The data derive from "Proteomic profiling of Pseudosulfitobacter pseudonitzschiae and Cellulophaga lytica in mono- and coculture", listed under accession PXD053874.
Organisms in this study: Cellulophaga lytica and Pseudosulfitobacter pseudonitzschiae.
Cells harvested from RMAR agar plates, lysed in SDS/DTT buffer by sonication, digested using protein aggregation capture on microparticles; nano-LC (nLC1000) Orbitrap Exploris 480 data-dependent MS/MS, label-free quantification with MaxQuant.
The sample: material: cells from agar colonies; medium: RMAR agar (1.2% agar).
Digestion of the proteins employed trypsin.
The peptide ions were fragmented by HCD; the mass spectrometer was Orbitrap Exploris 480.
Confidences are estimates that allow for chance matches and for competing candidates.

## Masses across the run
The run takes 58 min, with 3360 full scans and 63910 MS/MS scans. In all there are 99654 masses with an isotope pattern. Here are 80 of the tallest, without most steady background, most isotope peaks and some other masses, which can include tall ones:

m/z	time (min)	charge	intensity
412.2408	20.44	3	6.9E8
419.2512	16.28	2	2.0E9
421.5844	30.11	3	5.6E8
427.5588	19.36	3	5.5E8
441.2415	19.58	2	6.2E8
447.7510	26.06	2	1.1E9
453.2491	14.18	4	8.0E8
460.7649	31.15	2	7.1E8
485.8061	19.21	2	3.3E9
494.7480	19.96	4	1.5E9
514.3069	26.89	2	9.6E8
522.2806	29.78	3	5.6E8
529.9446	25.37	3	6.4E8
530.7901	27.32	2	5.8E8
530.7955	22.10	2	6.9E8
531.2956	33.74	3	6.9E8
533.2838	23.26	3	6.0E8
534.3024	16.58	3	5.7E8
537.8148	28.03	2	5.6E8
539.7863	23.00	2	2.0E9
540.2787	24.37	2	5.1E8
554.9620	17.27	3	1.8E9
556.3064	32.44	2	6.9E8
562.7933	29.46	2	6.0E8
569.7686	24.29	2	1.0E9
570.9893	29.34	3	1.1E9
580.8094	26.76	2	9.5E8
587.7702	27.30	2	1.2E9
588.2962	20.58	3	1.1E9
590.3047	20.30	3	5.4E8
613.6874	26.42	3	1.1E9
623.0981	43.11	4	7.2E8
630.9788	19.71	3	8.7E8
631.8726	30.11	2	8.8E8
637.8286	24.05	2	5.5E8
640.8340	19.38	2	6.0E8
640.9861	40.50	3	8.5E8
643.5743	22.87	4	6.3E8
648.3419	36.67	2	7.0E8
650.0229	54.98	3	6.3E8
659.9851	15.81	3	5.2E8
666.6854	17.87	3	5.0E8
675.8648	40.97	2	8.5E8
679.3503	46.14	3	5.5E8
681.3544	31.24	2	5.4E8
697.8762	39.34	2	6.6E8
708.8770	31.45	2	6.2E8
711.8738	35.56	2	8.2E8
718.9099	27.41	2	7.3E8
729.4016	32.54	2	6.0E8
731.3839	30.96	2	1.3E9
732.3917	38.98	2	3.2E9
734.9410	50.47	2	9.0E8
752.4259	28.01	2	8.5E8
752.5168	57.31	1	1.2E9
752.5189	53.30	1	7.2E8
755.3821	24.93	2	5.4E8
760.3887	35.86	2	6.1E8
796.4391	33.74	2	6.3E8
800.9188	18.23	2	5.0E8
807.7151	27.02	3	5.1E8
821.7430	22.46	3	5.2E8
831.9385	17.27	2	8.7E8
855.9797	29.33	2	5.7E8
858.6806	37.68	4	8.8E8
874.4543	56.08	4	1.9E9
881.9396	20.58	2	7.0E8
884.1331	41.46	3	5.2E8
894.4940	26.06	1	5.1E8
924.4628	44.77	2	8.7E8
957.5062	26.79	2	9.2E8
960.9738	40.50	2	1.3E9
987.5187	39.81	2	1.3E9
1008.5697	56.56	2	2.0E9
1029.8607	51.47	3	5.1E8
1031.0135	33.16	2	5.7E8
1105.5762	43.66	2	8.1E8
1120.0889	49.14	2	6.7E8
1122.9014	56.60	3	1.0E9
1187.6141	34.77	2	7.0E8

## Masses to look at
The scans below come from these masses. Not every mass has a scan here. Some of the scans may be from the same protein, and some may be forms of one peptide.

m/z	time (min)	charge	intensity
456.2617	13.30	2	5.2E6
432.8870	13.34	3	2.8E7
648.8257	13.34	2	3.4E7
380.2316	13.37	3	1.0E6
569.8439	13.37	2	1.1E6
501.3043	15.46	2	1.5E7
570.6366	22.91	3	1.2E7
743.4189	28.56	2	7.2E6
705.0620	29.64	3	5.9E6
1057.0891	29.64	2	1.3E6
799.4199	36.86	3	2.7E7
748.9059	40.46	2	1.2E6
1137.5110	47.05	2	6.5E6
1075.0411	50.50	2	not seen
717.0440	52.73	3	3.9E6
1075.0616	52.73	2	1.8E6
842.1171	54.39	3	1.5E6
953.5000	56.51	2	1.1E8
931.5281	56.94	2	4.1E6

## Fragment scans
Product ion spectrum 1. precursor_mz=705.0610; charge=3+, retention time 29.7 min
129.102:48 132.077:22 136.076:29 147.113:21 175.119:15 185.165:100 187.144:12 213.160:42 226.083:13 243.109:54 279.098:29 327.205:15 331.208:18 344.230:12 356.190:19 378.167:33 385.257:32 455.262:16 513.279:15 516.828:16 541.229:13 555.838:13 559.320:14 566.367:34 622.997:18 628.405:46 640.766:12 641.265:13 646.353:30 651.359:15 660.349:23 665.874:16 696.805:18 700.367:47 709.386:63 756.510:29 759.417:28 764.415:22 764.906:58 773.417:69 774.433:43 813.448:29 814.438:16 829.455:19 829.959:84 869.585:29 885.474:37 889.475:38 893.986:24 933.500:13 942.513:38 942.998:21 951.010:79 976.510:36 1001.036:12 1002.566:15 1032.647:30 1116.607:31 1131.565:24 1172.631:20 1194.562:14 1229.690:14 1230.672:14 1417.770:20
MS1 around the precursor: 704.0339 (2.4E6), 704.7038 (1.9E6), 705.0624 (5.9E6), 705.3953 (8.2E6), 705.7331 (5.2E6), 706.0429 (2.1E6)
Fragment matches: 175.119 is y1 | 331.208 is y3 | 559.320 is y5 | 646.353 is y6 | 889.475 is y8 | 1002.566 is y9 | 1116.607 is y10 | 1229.690 is y11 | 665.874 is y12^2 | 1417.770 is y13 | 709.386 is y13^2 | 773.417 is y14^2 | 829.959 is y15^2 | 893.986 is y16^2 | 951.010 is y17^2 | 213.160 is b2 | 327.205 is b3 | 455.262 is b4 | 764.415 is y14-18^2 | 764.906 is y14-17^2 | 885.474 is y16-17^2 | 185.165 is a2 | 243.109 is internal NQ
Proposed peptide: LVNQLQSTLNIDKSVEGVR, probability 99%

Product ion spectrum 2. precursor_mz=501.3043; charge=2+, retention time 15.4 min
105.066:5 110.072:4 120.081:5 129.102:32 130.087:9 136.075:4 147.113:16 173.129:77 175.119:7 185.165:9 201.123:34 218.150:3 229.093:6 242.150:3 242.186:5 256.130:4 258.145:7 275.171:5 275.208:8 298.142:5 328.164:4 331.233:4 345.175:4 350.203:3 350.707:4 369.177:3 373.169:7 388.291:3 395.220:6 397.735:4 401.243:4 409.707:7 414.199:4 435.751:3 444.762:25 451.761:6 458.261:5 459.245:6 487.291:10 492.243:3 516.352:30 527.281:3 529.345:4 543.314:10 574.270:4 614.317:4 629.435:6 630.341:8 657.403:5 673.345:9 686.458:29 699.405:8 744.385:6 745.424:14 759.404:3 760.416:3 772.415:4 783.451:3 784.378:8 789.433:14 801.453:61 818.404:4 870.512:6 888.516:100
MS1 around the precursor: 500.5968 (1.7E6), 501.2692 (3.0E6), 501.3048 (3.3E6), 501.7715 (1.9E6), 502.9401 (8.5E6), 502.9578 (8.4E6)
Fragment matches: -
Proposed peptide: no confident match
A peptide near this m/z would explain some peaks: NNVVDHFR, charge 2, m/z 500.75; its peaks: 175.119 is y1 | 229.093 is b2 | 328.164 is b3 | 459.245 is y3 | 574.270 is y4 | 673.345 is y5 | 772.415 is y6

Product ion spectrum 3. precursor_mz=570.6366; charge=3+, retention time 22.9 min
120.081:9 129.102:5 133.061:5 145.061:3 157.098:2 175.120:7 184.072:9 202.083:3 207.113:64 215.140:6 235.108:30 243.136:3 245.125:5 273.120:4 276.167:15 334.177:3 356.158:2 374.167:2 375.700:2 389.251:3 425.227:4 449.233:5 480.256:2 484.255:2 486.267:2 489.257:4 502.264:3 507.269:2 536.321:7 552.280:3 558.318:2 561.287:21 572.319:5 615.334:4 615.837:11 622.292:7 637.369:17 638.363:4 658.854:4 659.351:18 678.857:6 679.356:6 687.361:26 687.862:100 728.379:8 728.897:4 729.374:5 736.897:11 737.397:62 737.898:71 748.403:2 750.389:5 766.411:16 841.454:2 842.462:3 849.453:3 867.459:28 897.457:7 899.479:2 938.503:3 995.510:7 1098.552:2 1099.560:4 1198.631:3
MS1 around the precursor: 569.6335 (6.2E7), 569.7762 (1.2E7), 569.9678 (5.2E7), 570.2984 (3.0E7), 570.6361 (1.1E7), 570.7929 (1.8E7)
Fragment matches: -
Proposed peptide: not identified
A peptide near this m/z would explain some peaks: GSGATETFTIR, charge 2, m/z 570.29; its peaks: 145.061 is b2 | 175.120 is y1 | 202.083 is b3 | 273.120 is b4 | 374.167 is b5 | 389.251 is y3 | 536.321 is y4 | 637.369 is y5 | 766.411 is y6 | 867.459 is y7 | 995.510 is y9

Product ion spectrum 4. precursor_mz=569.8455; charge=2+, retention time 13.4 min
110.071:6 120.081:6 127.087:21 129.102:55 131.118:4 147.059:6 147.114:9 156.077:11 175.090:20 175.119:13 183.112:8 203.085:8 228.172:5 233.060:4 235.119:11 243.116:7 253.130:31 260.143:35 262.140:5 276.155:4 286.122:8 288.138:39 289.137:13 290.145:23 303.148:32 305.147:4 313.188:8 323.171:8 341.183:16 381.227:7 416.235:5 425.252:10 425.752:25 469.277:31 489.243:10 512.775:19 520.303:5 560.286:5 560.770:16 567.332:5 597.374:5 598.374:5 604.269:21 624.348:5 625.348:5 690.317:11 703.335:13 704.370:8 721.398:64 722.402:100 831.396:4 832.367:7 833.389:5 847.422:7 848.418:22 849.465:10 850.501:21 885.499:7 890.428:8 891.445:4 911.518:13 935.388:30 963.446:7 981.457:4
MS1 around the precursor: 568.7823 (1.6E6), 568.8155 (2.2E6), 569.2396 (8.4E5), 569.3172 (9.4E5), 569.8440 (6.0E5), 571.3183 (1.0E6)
Fragment matches: 147.114 is y1 | 911.518 is y8 | 520.303 is y9^2 | 228.172 is b2 | 129.102 is y1-18 | 110.071 is immonium H
Proposed peptide: VKAMALIHQK, probability 90%

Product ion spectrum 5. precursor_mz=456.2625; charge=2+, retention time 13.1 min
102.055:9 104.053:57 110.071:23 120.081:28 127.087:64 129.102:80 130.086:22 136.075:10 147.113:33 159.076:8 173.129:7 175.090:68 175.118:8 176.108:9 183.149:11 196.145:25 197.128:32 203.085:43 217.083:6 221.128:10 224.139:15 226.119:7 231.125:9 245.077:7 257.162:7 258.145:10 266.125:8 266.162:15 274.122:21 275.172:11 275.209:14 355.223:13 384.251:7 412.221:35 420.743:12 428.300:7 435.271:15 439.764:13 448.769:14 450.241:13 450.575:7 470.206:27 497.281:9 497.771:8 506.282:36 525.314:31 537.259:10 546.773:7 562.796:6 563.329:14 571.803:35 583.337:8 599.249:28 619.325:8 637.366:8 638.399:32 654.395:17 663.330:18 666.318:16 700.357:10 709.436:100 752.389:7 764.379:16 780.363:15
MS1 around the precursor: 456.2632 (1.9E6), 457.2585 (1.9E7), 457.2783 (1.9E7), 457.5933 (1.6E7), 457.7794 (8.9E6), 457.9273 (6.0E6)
Fragment matches: 147.113 is y1 | 275.172 is y2 | 525.314 is y4 | 638.399 is y5 | 709.436 is y6 | 355.223 is y6^2 | 420.743 is y7^2 | 203.085 is b2 | 274.122 is b3 | 129.102 is y1-18 | 130.086 is y1-17 | 257.162 is y2-18 | 258.145 is y2-17 | 175.090 is a2 | 435.271 is internal ALIH | 104.053 is immonium M | 110.071 is immonium H
Proposed peptide: AMALIHQK, probability 99%

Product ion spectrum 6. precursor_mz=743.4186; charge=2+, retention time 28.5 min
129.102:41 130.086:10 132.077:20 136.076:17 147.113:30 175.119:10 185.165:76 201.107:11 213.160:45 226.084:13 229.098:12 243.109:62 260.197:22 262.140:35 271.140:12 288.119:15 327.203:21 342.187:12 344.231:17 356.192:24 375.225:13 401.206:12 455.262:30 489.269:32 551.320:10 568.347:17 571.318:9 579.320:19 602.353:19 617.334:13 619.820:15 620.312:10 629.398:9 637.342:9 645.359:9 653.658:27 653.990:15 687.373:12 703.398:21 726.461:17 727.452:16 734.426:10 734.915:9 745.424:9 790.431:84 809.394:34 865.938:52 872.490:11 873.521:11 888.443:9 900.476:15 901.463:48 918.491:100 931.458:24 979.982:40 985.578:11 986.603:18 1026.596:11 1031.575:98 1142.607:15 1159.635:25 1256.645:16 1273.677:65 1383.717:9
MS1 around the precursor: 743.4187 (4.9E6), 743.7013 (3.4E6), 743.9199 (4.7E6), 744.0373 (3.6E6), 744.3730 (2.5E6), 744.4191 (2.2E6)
Against scan 1, the neutral mass is about 627.34 Da lighter. The peaks in common include that scan's b2, b3 and b4. Moved by the same mass: scan 1's y8 to 262.140 (y2 here), y9 to 375.225 (y3 here), y10 to 489.269 (y4 here), y11 to 602.353 (y5 here), y13 to 790.431 (y7 here).
Fragment matches: 147.113 is y1 | 262.140 is y2 | 375.225 is y3 | 489.269 is y4 | 602.353 is y5 | 703.398 is y6 | 790.431 is y7 | 918.491 is y8 | 1031.575 is y9 | 1159.635 is y10 | 1273.677 is y11 | 637.342 is y11^2 | 213.160 is b2 | 327.203 is b3 | 455.262 is b4 | 568.347 is b5 | 129.102 is y1-18 | 130.086 is y1-17 | 900.476 is y8-18 | 901.463 is y8-17 | 1142.607 is y10-17 | 571.318 is y10-18^2 | 1256.645 is y11-17 | 551.320 is b5-17 | 185.165 is a2 | 243.109 is internal NQ | 356.192 is internal NQL
Proposed peptide: LVNQLQSTLNIDK, probability 99%

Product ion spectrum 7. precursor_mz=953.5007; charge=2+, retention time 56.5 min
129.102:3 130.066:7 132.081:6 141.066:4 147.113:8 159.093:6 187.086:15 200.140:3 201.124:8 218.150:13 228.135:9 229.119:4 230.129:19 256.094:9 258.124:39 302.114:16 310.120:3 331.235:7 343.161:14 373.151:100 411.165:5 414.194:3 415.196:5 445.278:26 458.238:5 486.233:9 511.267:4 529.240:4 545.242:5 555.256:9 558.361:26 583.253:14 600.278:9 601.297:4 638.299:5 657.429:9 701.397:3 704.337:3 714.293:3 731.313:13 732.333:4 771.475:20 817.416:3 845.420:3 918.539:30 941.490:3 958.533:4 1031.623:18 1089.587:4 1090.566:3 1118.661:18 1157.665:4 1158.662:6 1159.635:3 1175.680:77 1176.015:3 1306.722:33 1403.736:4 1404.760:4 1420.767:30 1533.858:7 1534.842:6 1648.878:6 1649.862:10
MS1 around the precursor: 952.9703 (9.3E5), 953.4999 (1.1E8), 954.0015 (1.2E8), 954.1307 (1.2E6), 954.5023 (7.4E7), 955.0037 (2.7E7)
Fragment matches: 147.113 is y1 | 218.150 is y2 | 331.235 is y3 | 445.278 is y4 | 558.361 is y5 | 657.429 is y6 | 771.475 is y7 | 918.539 is y8 | 1031.623 is y9 | 1118.661 is y10 | 1175.680 is y11 | 1306.722 is y12 | 1420.767 is y13 | 1533.858 is y14 | 1648.878 is y15 | 258.124 is b2 | 373.151 is b3 | 486.233 is b4 | 600.278 is b5 | 731.313 is b6 | 129.102 is y1-18 | 200.140 is y2-18 | 201.124 is y2-17 | 1157.665 is y11-18 | 1158.662 is y11-17 | 1403.736 is y13-17 | 583.253 is b5-17 | 714.293 is b6-17 | 230.129 is a2 | 458.238 is a4 | 228.135 is internal LN | 229.119 is internal DL | 302.114 is internal WD | 343.161 is internal DLN | 415.196 is internal WDL | 529.240 is internal WDLN | 159.093 is immonium W
Proposed peptide: AWDLNMGSLFNVLNLAK, probability 99%

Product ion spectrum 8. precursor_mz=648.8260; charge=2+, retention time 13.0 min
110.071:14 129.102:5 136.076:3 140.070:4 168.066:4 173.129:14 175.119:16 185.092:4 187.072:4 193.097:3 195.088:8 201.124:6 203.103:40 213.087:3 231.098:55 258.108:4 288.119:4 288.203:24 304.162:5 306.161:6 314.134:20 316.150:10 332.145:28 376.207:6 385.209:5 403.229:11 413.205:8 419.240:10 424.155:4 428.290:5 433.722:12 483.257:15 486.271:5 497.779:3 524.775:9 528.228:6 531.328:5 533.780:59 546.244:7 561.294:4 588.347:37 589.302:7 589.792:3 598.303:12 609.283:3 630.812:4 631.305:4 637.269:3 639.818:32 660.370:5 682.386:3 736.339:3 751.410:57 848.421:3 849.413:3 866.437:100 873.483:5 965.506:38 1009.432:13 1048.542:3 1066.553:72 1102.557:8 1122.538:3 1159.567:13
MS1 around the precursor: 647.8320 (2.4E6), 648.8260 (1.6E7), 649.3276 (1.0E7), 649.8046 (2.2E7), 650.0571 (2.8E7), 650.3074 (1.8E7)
Fragment matches: 175.119 is y1 | 304.162 is y2 | 403.229 is y3 | 531.328 is y4 | 588.347 is y5 | 751.410 is y6 | 376.207 is y6^2 | 866.437 is y7 | 433.722 is y7^2 | 965.506 is y8 | 483.257 is y8^2 | 1066.553 is y9 | 533.780 is y9^2 | 598.303 is y10^2 | 231.098 is b2 | 332.145 is b3 | 546.244 is b5 | 1122.538 is b10 | 848.421 is y7-18 | 849.413 is y7-17 | 1048.542 is y9-18 | 524.775 is y9-18^2 | 589.302 is y10-18^2 | 589.792 is y10-17^2 | 213.087 is b2-18 | 314.134 is b3-18 | 413.205 is b4-18 | 528.228 is b5-18 | 203.103 is a2 | 639.818 is parent-18^2 | 173.129 is internal TV-28 | 201.124 is internal TV | 316.150 is internal TVD | 136.076 is immonium Y
Proposed peptide: TETVDYGKVER, probability 90%

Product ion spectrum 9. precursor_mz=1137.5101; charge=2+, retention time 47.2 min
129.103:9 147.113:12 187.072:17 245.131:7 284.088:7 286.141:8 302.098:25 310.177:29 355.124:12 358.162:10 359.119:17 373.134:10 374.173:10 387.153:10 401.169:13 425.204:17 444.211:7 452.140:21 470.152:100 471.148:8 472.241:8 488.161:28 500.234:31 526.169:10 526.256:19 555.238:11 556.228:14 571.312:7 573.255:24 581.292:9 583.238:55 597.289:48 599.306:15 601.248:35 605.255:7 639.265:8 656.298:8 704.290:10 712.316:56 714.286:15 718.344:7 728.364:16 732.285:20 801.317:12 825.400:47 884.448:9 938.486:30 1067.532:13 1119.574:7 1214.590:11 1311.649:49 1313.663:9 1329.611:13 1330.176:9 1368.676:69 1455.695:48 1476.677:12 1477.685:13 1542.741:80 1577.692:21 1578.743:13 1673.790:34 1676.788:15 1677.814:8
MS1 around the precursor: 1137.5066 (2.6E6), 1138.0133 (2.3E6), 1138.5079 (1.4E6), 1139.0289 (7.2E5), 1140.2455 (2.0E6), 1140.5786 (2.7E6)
Fragment matches: 147.113 is y1 | 310.177 is y2 | 425.204 is y3 | 526.256 is y4 | 597.289 is y5 | 712.316 is y6 | 825.400 is y7 | 938.486 is y8 | 1067.532 is y9 | 1214.590 is y10 | 1311.649 is y11 | 1368.676 is y12 | 1455.695 is y13 | 728.364 is y13^2 | 1542.741 is y14 | 1673.790 is y15 | 187.072 is b2 | 373.134 is b4 | 488.161 is b5 | 601.248 is b6 | 732.285 is b7 | 129.103 is y1-18 | 355.124 is b4-18 | 470.152 is b5-18 | 583.238 is b6-18 | 714.286 is b7-18 | 801.317 is b8-18 | 573.255 is a6 | 704.290 is a7 | 245.131 is internal LM | 284.088 is internal GED-18 | 302.098 is internal GED | 358.162 is internal EDL | 359.119 is internal GGED | 374.173 is internal PFE
Proposed peptide: EGGEDLMSSGPFELLDATDYK, probability 99%
Probable co-eluting peptide: VDDGIVVTFDENSGVFFDTAK, charge 2, m/z 1138.05; its peaks: 387.153 is b4 | 500.234 is b5 | 581.292 is y5 | 599.306 is b6 | 884.448 is y8 | 1676.788 is y15

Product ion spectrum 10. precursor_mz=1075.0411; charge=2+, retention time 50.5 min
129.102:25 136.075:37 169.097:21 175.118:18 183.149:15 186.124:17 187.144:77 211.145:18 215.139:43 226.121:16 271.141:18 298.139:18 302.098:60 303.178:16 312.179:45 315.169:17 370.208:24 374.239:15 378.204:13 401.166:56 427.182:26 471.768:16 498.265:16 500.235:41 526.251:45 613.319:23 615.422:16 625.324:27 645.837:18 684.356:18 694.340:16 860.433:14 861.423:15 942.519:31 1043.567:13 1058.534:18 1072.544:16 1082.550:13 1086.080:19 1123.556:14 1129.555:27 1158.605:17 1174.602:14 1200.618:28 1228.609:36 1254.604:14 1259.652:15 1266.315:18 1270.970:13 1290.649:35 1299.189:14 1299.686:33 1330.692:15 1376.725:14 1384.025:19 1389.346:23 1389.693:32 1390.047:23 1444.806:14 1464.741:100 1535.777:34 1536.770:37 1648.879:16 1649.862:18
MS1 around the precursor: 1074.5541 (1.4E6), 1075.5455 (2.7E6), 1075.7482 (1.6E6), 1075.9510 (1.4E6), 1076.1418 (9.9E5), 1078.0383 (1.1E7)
Fragment matches: -
Proposed peptide: no reliable match

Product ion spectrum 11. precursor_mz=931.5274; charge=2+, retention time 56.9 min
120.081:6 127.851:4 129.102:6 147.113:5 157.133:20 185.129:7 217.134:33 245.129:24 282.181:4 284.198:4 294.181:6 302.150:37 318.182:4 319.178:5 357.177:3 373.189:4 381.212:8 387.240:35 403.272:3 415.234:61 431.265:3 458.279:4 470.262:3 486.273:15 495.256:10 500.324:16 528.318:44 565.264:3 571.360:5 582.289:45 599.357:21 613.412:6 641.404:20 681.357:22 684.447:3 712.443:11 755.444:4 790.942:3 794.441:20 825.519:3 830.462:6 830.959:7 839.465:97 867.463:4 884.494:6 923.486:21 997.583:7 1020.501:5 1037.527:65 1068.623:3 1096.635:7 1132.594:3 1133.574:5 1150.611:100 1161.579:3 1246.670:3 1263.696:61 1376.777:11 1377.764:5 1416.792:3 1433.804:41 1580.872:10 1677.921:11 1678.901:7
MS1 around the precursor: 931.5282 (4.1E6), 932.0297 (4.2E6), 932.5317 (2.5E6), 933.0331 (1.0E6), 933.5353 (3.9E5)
Fragment matches: 147.113 is y1 | 294.181 is y2 | 381.212 is y3 | 495.256 is y4 | 582.289 is y5 | 681.357 is y6 | 794.441 is y7 | 923.486 is y8 | 1037.527 is y9 | 1150.611 is y10 | 1263.696 is y11 | 1376.777 is y12 | 1433.804 is y13 | 1580.872 is y14 | 790.942 is y14^2 | 1677.921 is y15 | 839.465 is y15^2 | 185.129 is b2 | 282.181 is b3 | 486.273 is b5 | 599.357 is b6 | 712.443 is b7 | 825.519 is b8 | 129.102 is y1-18 | 565.264 is y5-17 | 1020.501 is y9-17 | 1132.594 is y10-18 | 1133.574 is y10-17 | 1246.670 is y11-17 | 830.462 is y15-18^2 | 830.959 is y15-17^2 | 157.133 is a2 | 458.279 is a5 | 571.360 is a6 | 684.447 is a7 | 217.134 is internal PF-28 | 245.129 is internal PF | 284.198 is internal GLI | 302.150 is internal PFG | 318.182 is internal FGL | 357.177 is internal LNE | 415.234 is internal IPFG | 431.265 is internal FGLI | 470.262 is internal ILNE | 528.318 is internal PFGLI | 641.404 is internal PFGLIL | 120.081 is immonium F
Proposed peptide: AIPFGLILNELVSNSFK, probability 99%

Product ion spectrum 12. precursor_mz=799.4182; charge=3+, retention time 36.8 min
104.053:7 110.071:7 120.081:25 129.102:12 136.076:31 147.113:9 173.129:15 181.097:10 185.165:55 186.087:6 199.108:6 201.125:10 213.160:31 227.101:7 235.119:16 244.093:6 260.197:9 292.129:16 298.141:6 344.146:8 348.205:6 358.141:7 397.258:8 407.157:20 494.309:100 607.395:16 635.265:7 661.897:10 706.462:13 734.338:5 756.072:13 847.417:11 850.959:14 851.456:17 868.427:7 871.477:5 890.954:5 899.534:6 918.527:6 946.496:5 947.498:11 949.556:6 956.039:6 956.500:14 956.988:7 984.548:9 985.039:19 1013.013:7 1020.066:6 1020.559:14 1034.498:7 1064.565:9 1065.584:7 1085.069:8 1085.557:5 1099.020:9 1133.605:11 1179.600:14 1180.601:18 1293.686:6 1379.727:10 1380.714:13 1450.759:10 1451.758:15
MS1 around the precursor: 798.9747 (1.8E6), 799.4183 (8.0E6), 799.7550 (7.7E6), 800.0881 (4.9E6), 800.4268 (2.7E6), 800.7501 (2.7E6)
Fragment matches: -
Proposed peptide: no peptide assigned

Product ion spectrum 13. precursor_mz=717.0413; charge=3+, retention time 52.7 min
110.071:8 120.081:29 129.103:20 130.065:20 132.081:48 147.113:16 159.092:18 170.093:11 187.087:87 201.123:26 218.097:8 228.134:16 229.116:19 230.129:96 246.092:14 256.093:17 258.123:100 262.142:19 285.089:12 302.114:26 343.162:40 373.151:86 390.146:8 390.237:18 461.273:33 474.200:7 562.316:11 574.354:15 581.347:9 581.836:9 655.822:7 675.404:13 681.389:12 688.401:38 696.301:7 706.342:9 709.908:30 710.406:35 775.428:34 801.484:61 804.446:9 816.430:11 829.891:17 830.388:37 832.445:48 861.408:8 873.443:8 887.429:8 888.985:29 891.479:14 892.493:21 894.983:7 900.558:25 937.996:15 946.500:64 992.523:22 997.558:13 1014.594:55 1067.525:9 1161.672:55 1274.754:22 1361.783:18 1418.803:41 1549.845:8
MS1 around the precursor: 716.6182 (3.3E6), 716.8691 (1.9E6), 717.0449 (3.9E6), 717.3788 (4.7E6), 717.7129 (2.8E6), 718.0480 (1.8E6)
Compared with scan 7, the neutral mass is about 243.12 Da heavier. The peaks in common include scan 7's b2, b3 and y1. Shifted by that mass: that scan's y2 to 461.273 (y4 here), y3 to 574.354 (y5 here), y4 to 688.401 (y6 here), y5 to 801.484 (y7 here), y6 to 900.558 (y8 here).
Fragment matches: 147.113 is y1 | 262.142 is y2 | 390.237 is y3 | 461.273 is y4 | 574.354 is y5 | 688.401 is y6 | 801.484 is y7 | 900.558 is y8 | 1014.594 is y9 | 1161.672 is y10 | 1274.754 is y11 | 1361.783 is y12 | 681.389 is y12^2 | 1418.803 is y13 | 709.908 is y13^2 | 1549.845 is y14 | 775.428 is y14^2 | 832.445 is y15^2 | 888.985 is y16^2 | 946.500 is y17^2 | 258.123 is b2 | 373.151 is b3 | 129.103 is y1-18 | 997.558 is y9-17 | 937.996 is y17-17^2 | 230.129 is a2 | 201.123 is internal SL | 218.097 is internal NM-28 | 228.134 is internal LN | 246.092 is internal NM | 302.114 is internal WD | 343.162 is internal DLN | 390.146 is internal NMGS | 474.200 is internal DLNM | 120.081 is immonium F | 159.092 is immonium W | 710.406 is y13^2 13C
Proposed peptide: AWDLNMGSLFNVLNLAKDK, probability 99%
Probable co-eluting peptide: HGGEDLGSISIKDFSDLVTSEINSTLK, charge 4, m/z 716.37; its peaks: 675.404 is y6 | 804.446 is y7 | 891.479 is y8 | 992.523 is y9

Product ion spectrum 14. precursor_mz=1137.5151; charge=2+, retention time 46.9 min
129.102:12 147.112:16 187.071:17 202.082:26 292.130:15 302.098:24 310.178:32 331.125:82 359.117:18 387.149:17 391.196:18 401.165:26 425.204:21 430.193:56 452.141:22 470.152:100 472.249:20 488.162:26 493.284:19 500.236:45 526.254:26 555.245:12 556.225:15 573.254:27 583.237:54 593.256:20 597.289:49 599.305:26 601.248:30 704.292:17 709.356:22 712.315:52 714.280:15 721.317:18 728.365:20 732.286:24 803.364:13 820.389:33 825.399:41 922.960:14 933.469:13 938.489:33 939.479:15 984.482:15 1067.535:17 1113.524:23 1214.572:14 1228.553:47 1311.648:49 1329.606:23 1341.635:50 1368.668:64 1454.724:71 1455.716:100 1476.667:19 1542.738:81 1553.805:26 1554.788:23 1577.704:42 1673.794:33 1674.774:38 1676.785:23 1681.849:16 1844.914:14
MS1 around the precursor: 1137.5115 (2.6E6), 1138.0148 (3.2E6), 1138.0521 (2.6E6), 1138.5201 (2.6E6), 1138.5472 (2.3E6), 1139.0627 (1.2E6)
Same precursor as scan 9 and at about the same time. Shared peaks include scan 9's y8, y9, y11, y12, y13, y13^2, y14 and y15.
Fragment matches: 147.112 is y1 | 310.178 is y2 | 425.204 is y3 | 526.254 is y4 | 597.289 is y5 | 712.315 is y6 | 825.399 is y7 | 938.489 is y8 | 1067.535 is y9 | 1311.648 is y11 | 1368.668 is y12 | 1455.716 is y13 | 728.365 is y13^2 | 1542.738 is y14 | 1673.794 is y15 | 187.071 is b2 | 488.162 is b5 | 601.248 is b6 | 732.286 is b7 | 129.102 is y1-18 | 470.152 is b5-18 | 583.237 is b6-18 | 714.280 is b7-18 | 573.254 is a6 | 704.292 is a7 | 302.098 is internal GED
Proposed peptide: EGGEDLMSSGPFELLDATDYK, probability 99%
Probable co-eluting peptide: VDDGIVVTFDENSGVFFDTAK, charge 2, m/z 1138.05; its peaks: 387.149 is b4 | 500.236 is b5 | 599.305 is b6 | 1214.572 is y11 | 1329.606 is y12 | 1476.667 is y13 | 1577.704 is y14 | 1676.785 is y15

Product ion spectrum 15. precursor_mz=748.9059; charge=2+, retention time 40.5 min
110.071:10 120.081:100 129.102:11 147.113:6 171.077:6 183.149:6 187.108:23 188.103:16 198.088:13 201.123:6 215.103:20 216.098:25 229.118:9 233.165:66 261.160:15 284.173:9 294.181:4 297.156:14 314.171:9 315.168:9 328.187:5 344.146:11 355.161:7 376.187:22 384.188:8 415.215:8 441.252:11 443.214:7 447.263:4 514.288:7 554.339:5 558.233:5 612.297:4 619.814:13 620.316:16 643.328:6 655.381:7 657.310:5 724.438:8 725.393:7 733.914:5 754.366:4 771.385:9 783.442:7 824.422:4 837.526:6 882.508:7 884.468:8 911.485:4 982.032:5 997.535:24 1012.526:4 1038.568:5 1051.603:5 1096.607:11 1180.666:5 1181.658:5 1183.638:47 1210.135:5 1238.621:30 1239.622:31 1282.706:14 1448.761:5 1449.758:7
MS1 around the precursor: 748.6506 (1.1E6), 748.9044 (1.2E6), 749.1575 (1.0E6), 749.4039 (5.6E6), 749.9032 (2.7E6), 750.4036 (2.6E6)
Fragment matches: 147.113 is y1 | 294.181 is y2 | 441.252 is y3 | 911.485 is y7 | 1012.526 is y8 | 129.102 is y1-18 | 1038.568 is b9-18 | 120.081 is immonium F
Proposed peptide: GKWITGERQFFK, probability 55%; other, probability 45%

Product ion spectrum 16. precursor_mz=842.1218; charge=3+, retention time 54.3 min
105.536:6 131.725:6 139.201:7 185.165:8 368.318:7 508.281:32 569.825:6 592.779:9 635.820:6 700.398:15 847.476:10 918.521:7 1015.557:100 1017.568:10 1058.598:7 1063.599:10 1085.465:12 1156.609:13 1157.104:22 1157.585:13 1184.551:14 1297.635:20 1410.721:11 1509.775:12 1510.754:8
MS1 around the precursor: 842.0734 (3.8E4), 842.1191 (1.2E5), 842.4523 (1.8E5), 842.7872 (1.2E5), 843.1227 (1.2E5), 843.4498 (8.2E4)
Fragment matches: -
Proposed peptide: no confident match

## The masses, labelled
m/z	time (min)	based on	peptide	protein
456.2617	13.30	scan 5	AMALIHQK	histidine kinase (F0RAE6)
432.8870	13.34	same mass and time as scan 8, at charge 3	TETVDYGKVER	DUF1573 domain-containing protein (F0RAM2)
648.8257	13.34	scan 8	TETVDYGKVER	DUF1573 domain-containing protein (F0RAM2)
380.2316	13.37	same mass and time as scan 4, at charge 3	VKAMALIHQK	histidine kinase (F0RAE6)
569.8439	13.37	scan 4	VKAMALIHQK	histidine kinase (F0RAE6)
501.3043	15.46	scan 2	unlabelled	-
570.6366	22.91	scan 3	unlabelled	-
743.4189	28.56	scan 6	LVNQLQSTLNIDK	histidine kinase (F0RAE6)
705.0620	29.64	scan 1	LVNQLQSTLNIDKSVEGVR	histidine kinase (F0RAE6)
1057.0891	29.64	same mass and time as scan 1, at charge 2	LVNQLQSTLNIDKSVEGVR	histidine kinase (F0RAE6)
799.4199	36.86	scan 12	unlabelled	-
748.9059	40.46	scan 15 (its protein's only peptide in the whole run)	GKWITGERQFFK (uncertain)	cobO, if the peptide is right (rests on one peptide)
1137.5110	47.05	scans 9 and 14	EGGEDLMSSGPFELLDATDYK	L-threonine 3-dehydrogenase (F0R9R6)
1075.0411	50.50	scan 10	unlabelled	-
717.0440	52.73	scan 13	AWDLNMGSLFNVLNLAKDK	L-threonine 3-dehydrogenase (F0R9R6)
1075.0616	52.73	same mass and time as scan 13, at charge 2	AWDLNMGSLFNVLNLAKDK	L-threonine 3-dehydrogenase (F0R9R6)
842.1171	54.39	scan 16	unlabelled	-
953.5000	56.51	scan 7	AWDLNMGSLFNVLNLAK	L-threonine 3-dehydrogenase (F0R9R6)
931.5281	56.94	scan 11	AIPFGLILNELVSNSFK	histidine kinase (F0RAE6)

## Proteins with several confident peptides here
- Scans 1, 4, 5, 6 and 11: 5 peptides of histidine kinase (Celly_2692, F0RAE6). These scans cover residues 523-532, 582-598 and 652-670 of its 676 residues.
- Scans 7, 9, 13 and 14: 3 peptides of L-threonine 3-dehydrogenase (Celly_1574, F0R9R6). These scans cover residues 38-58 and 90-108 of its 313 residues.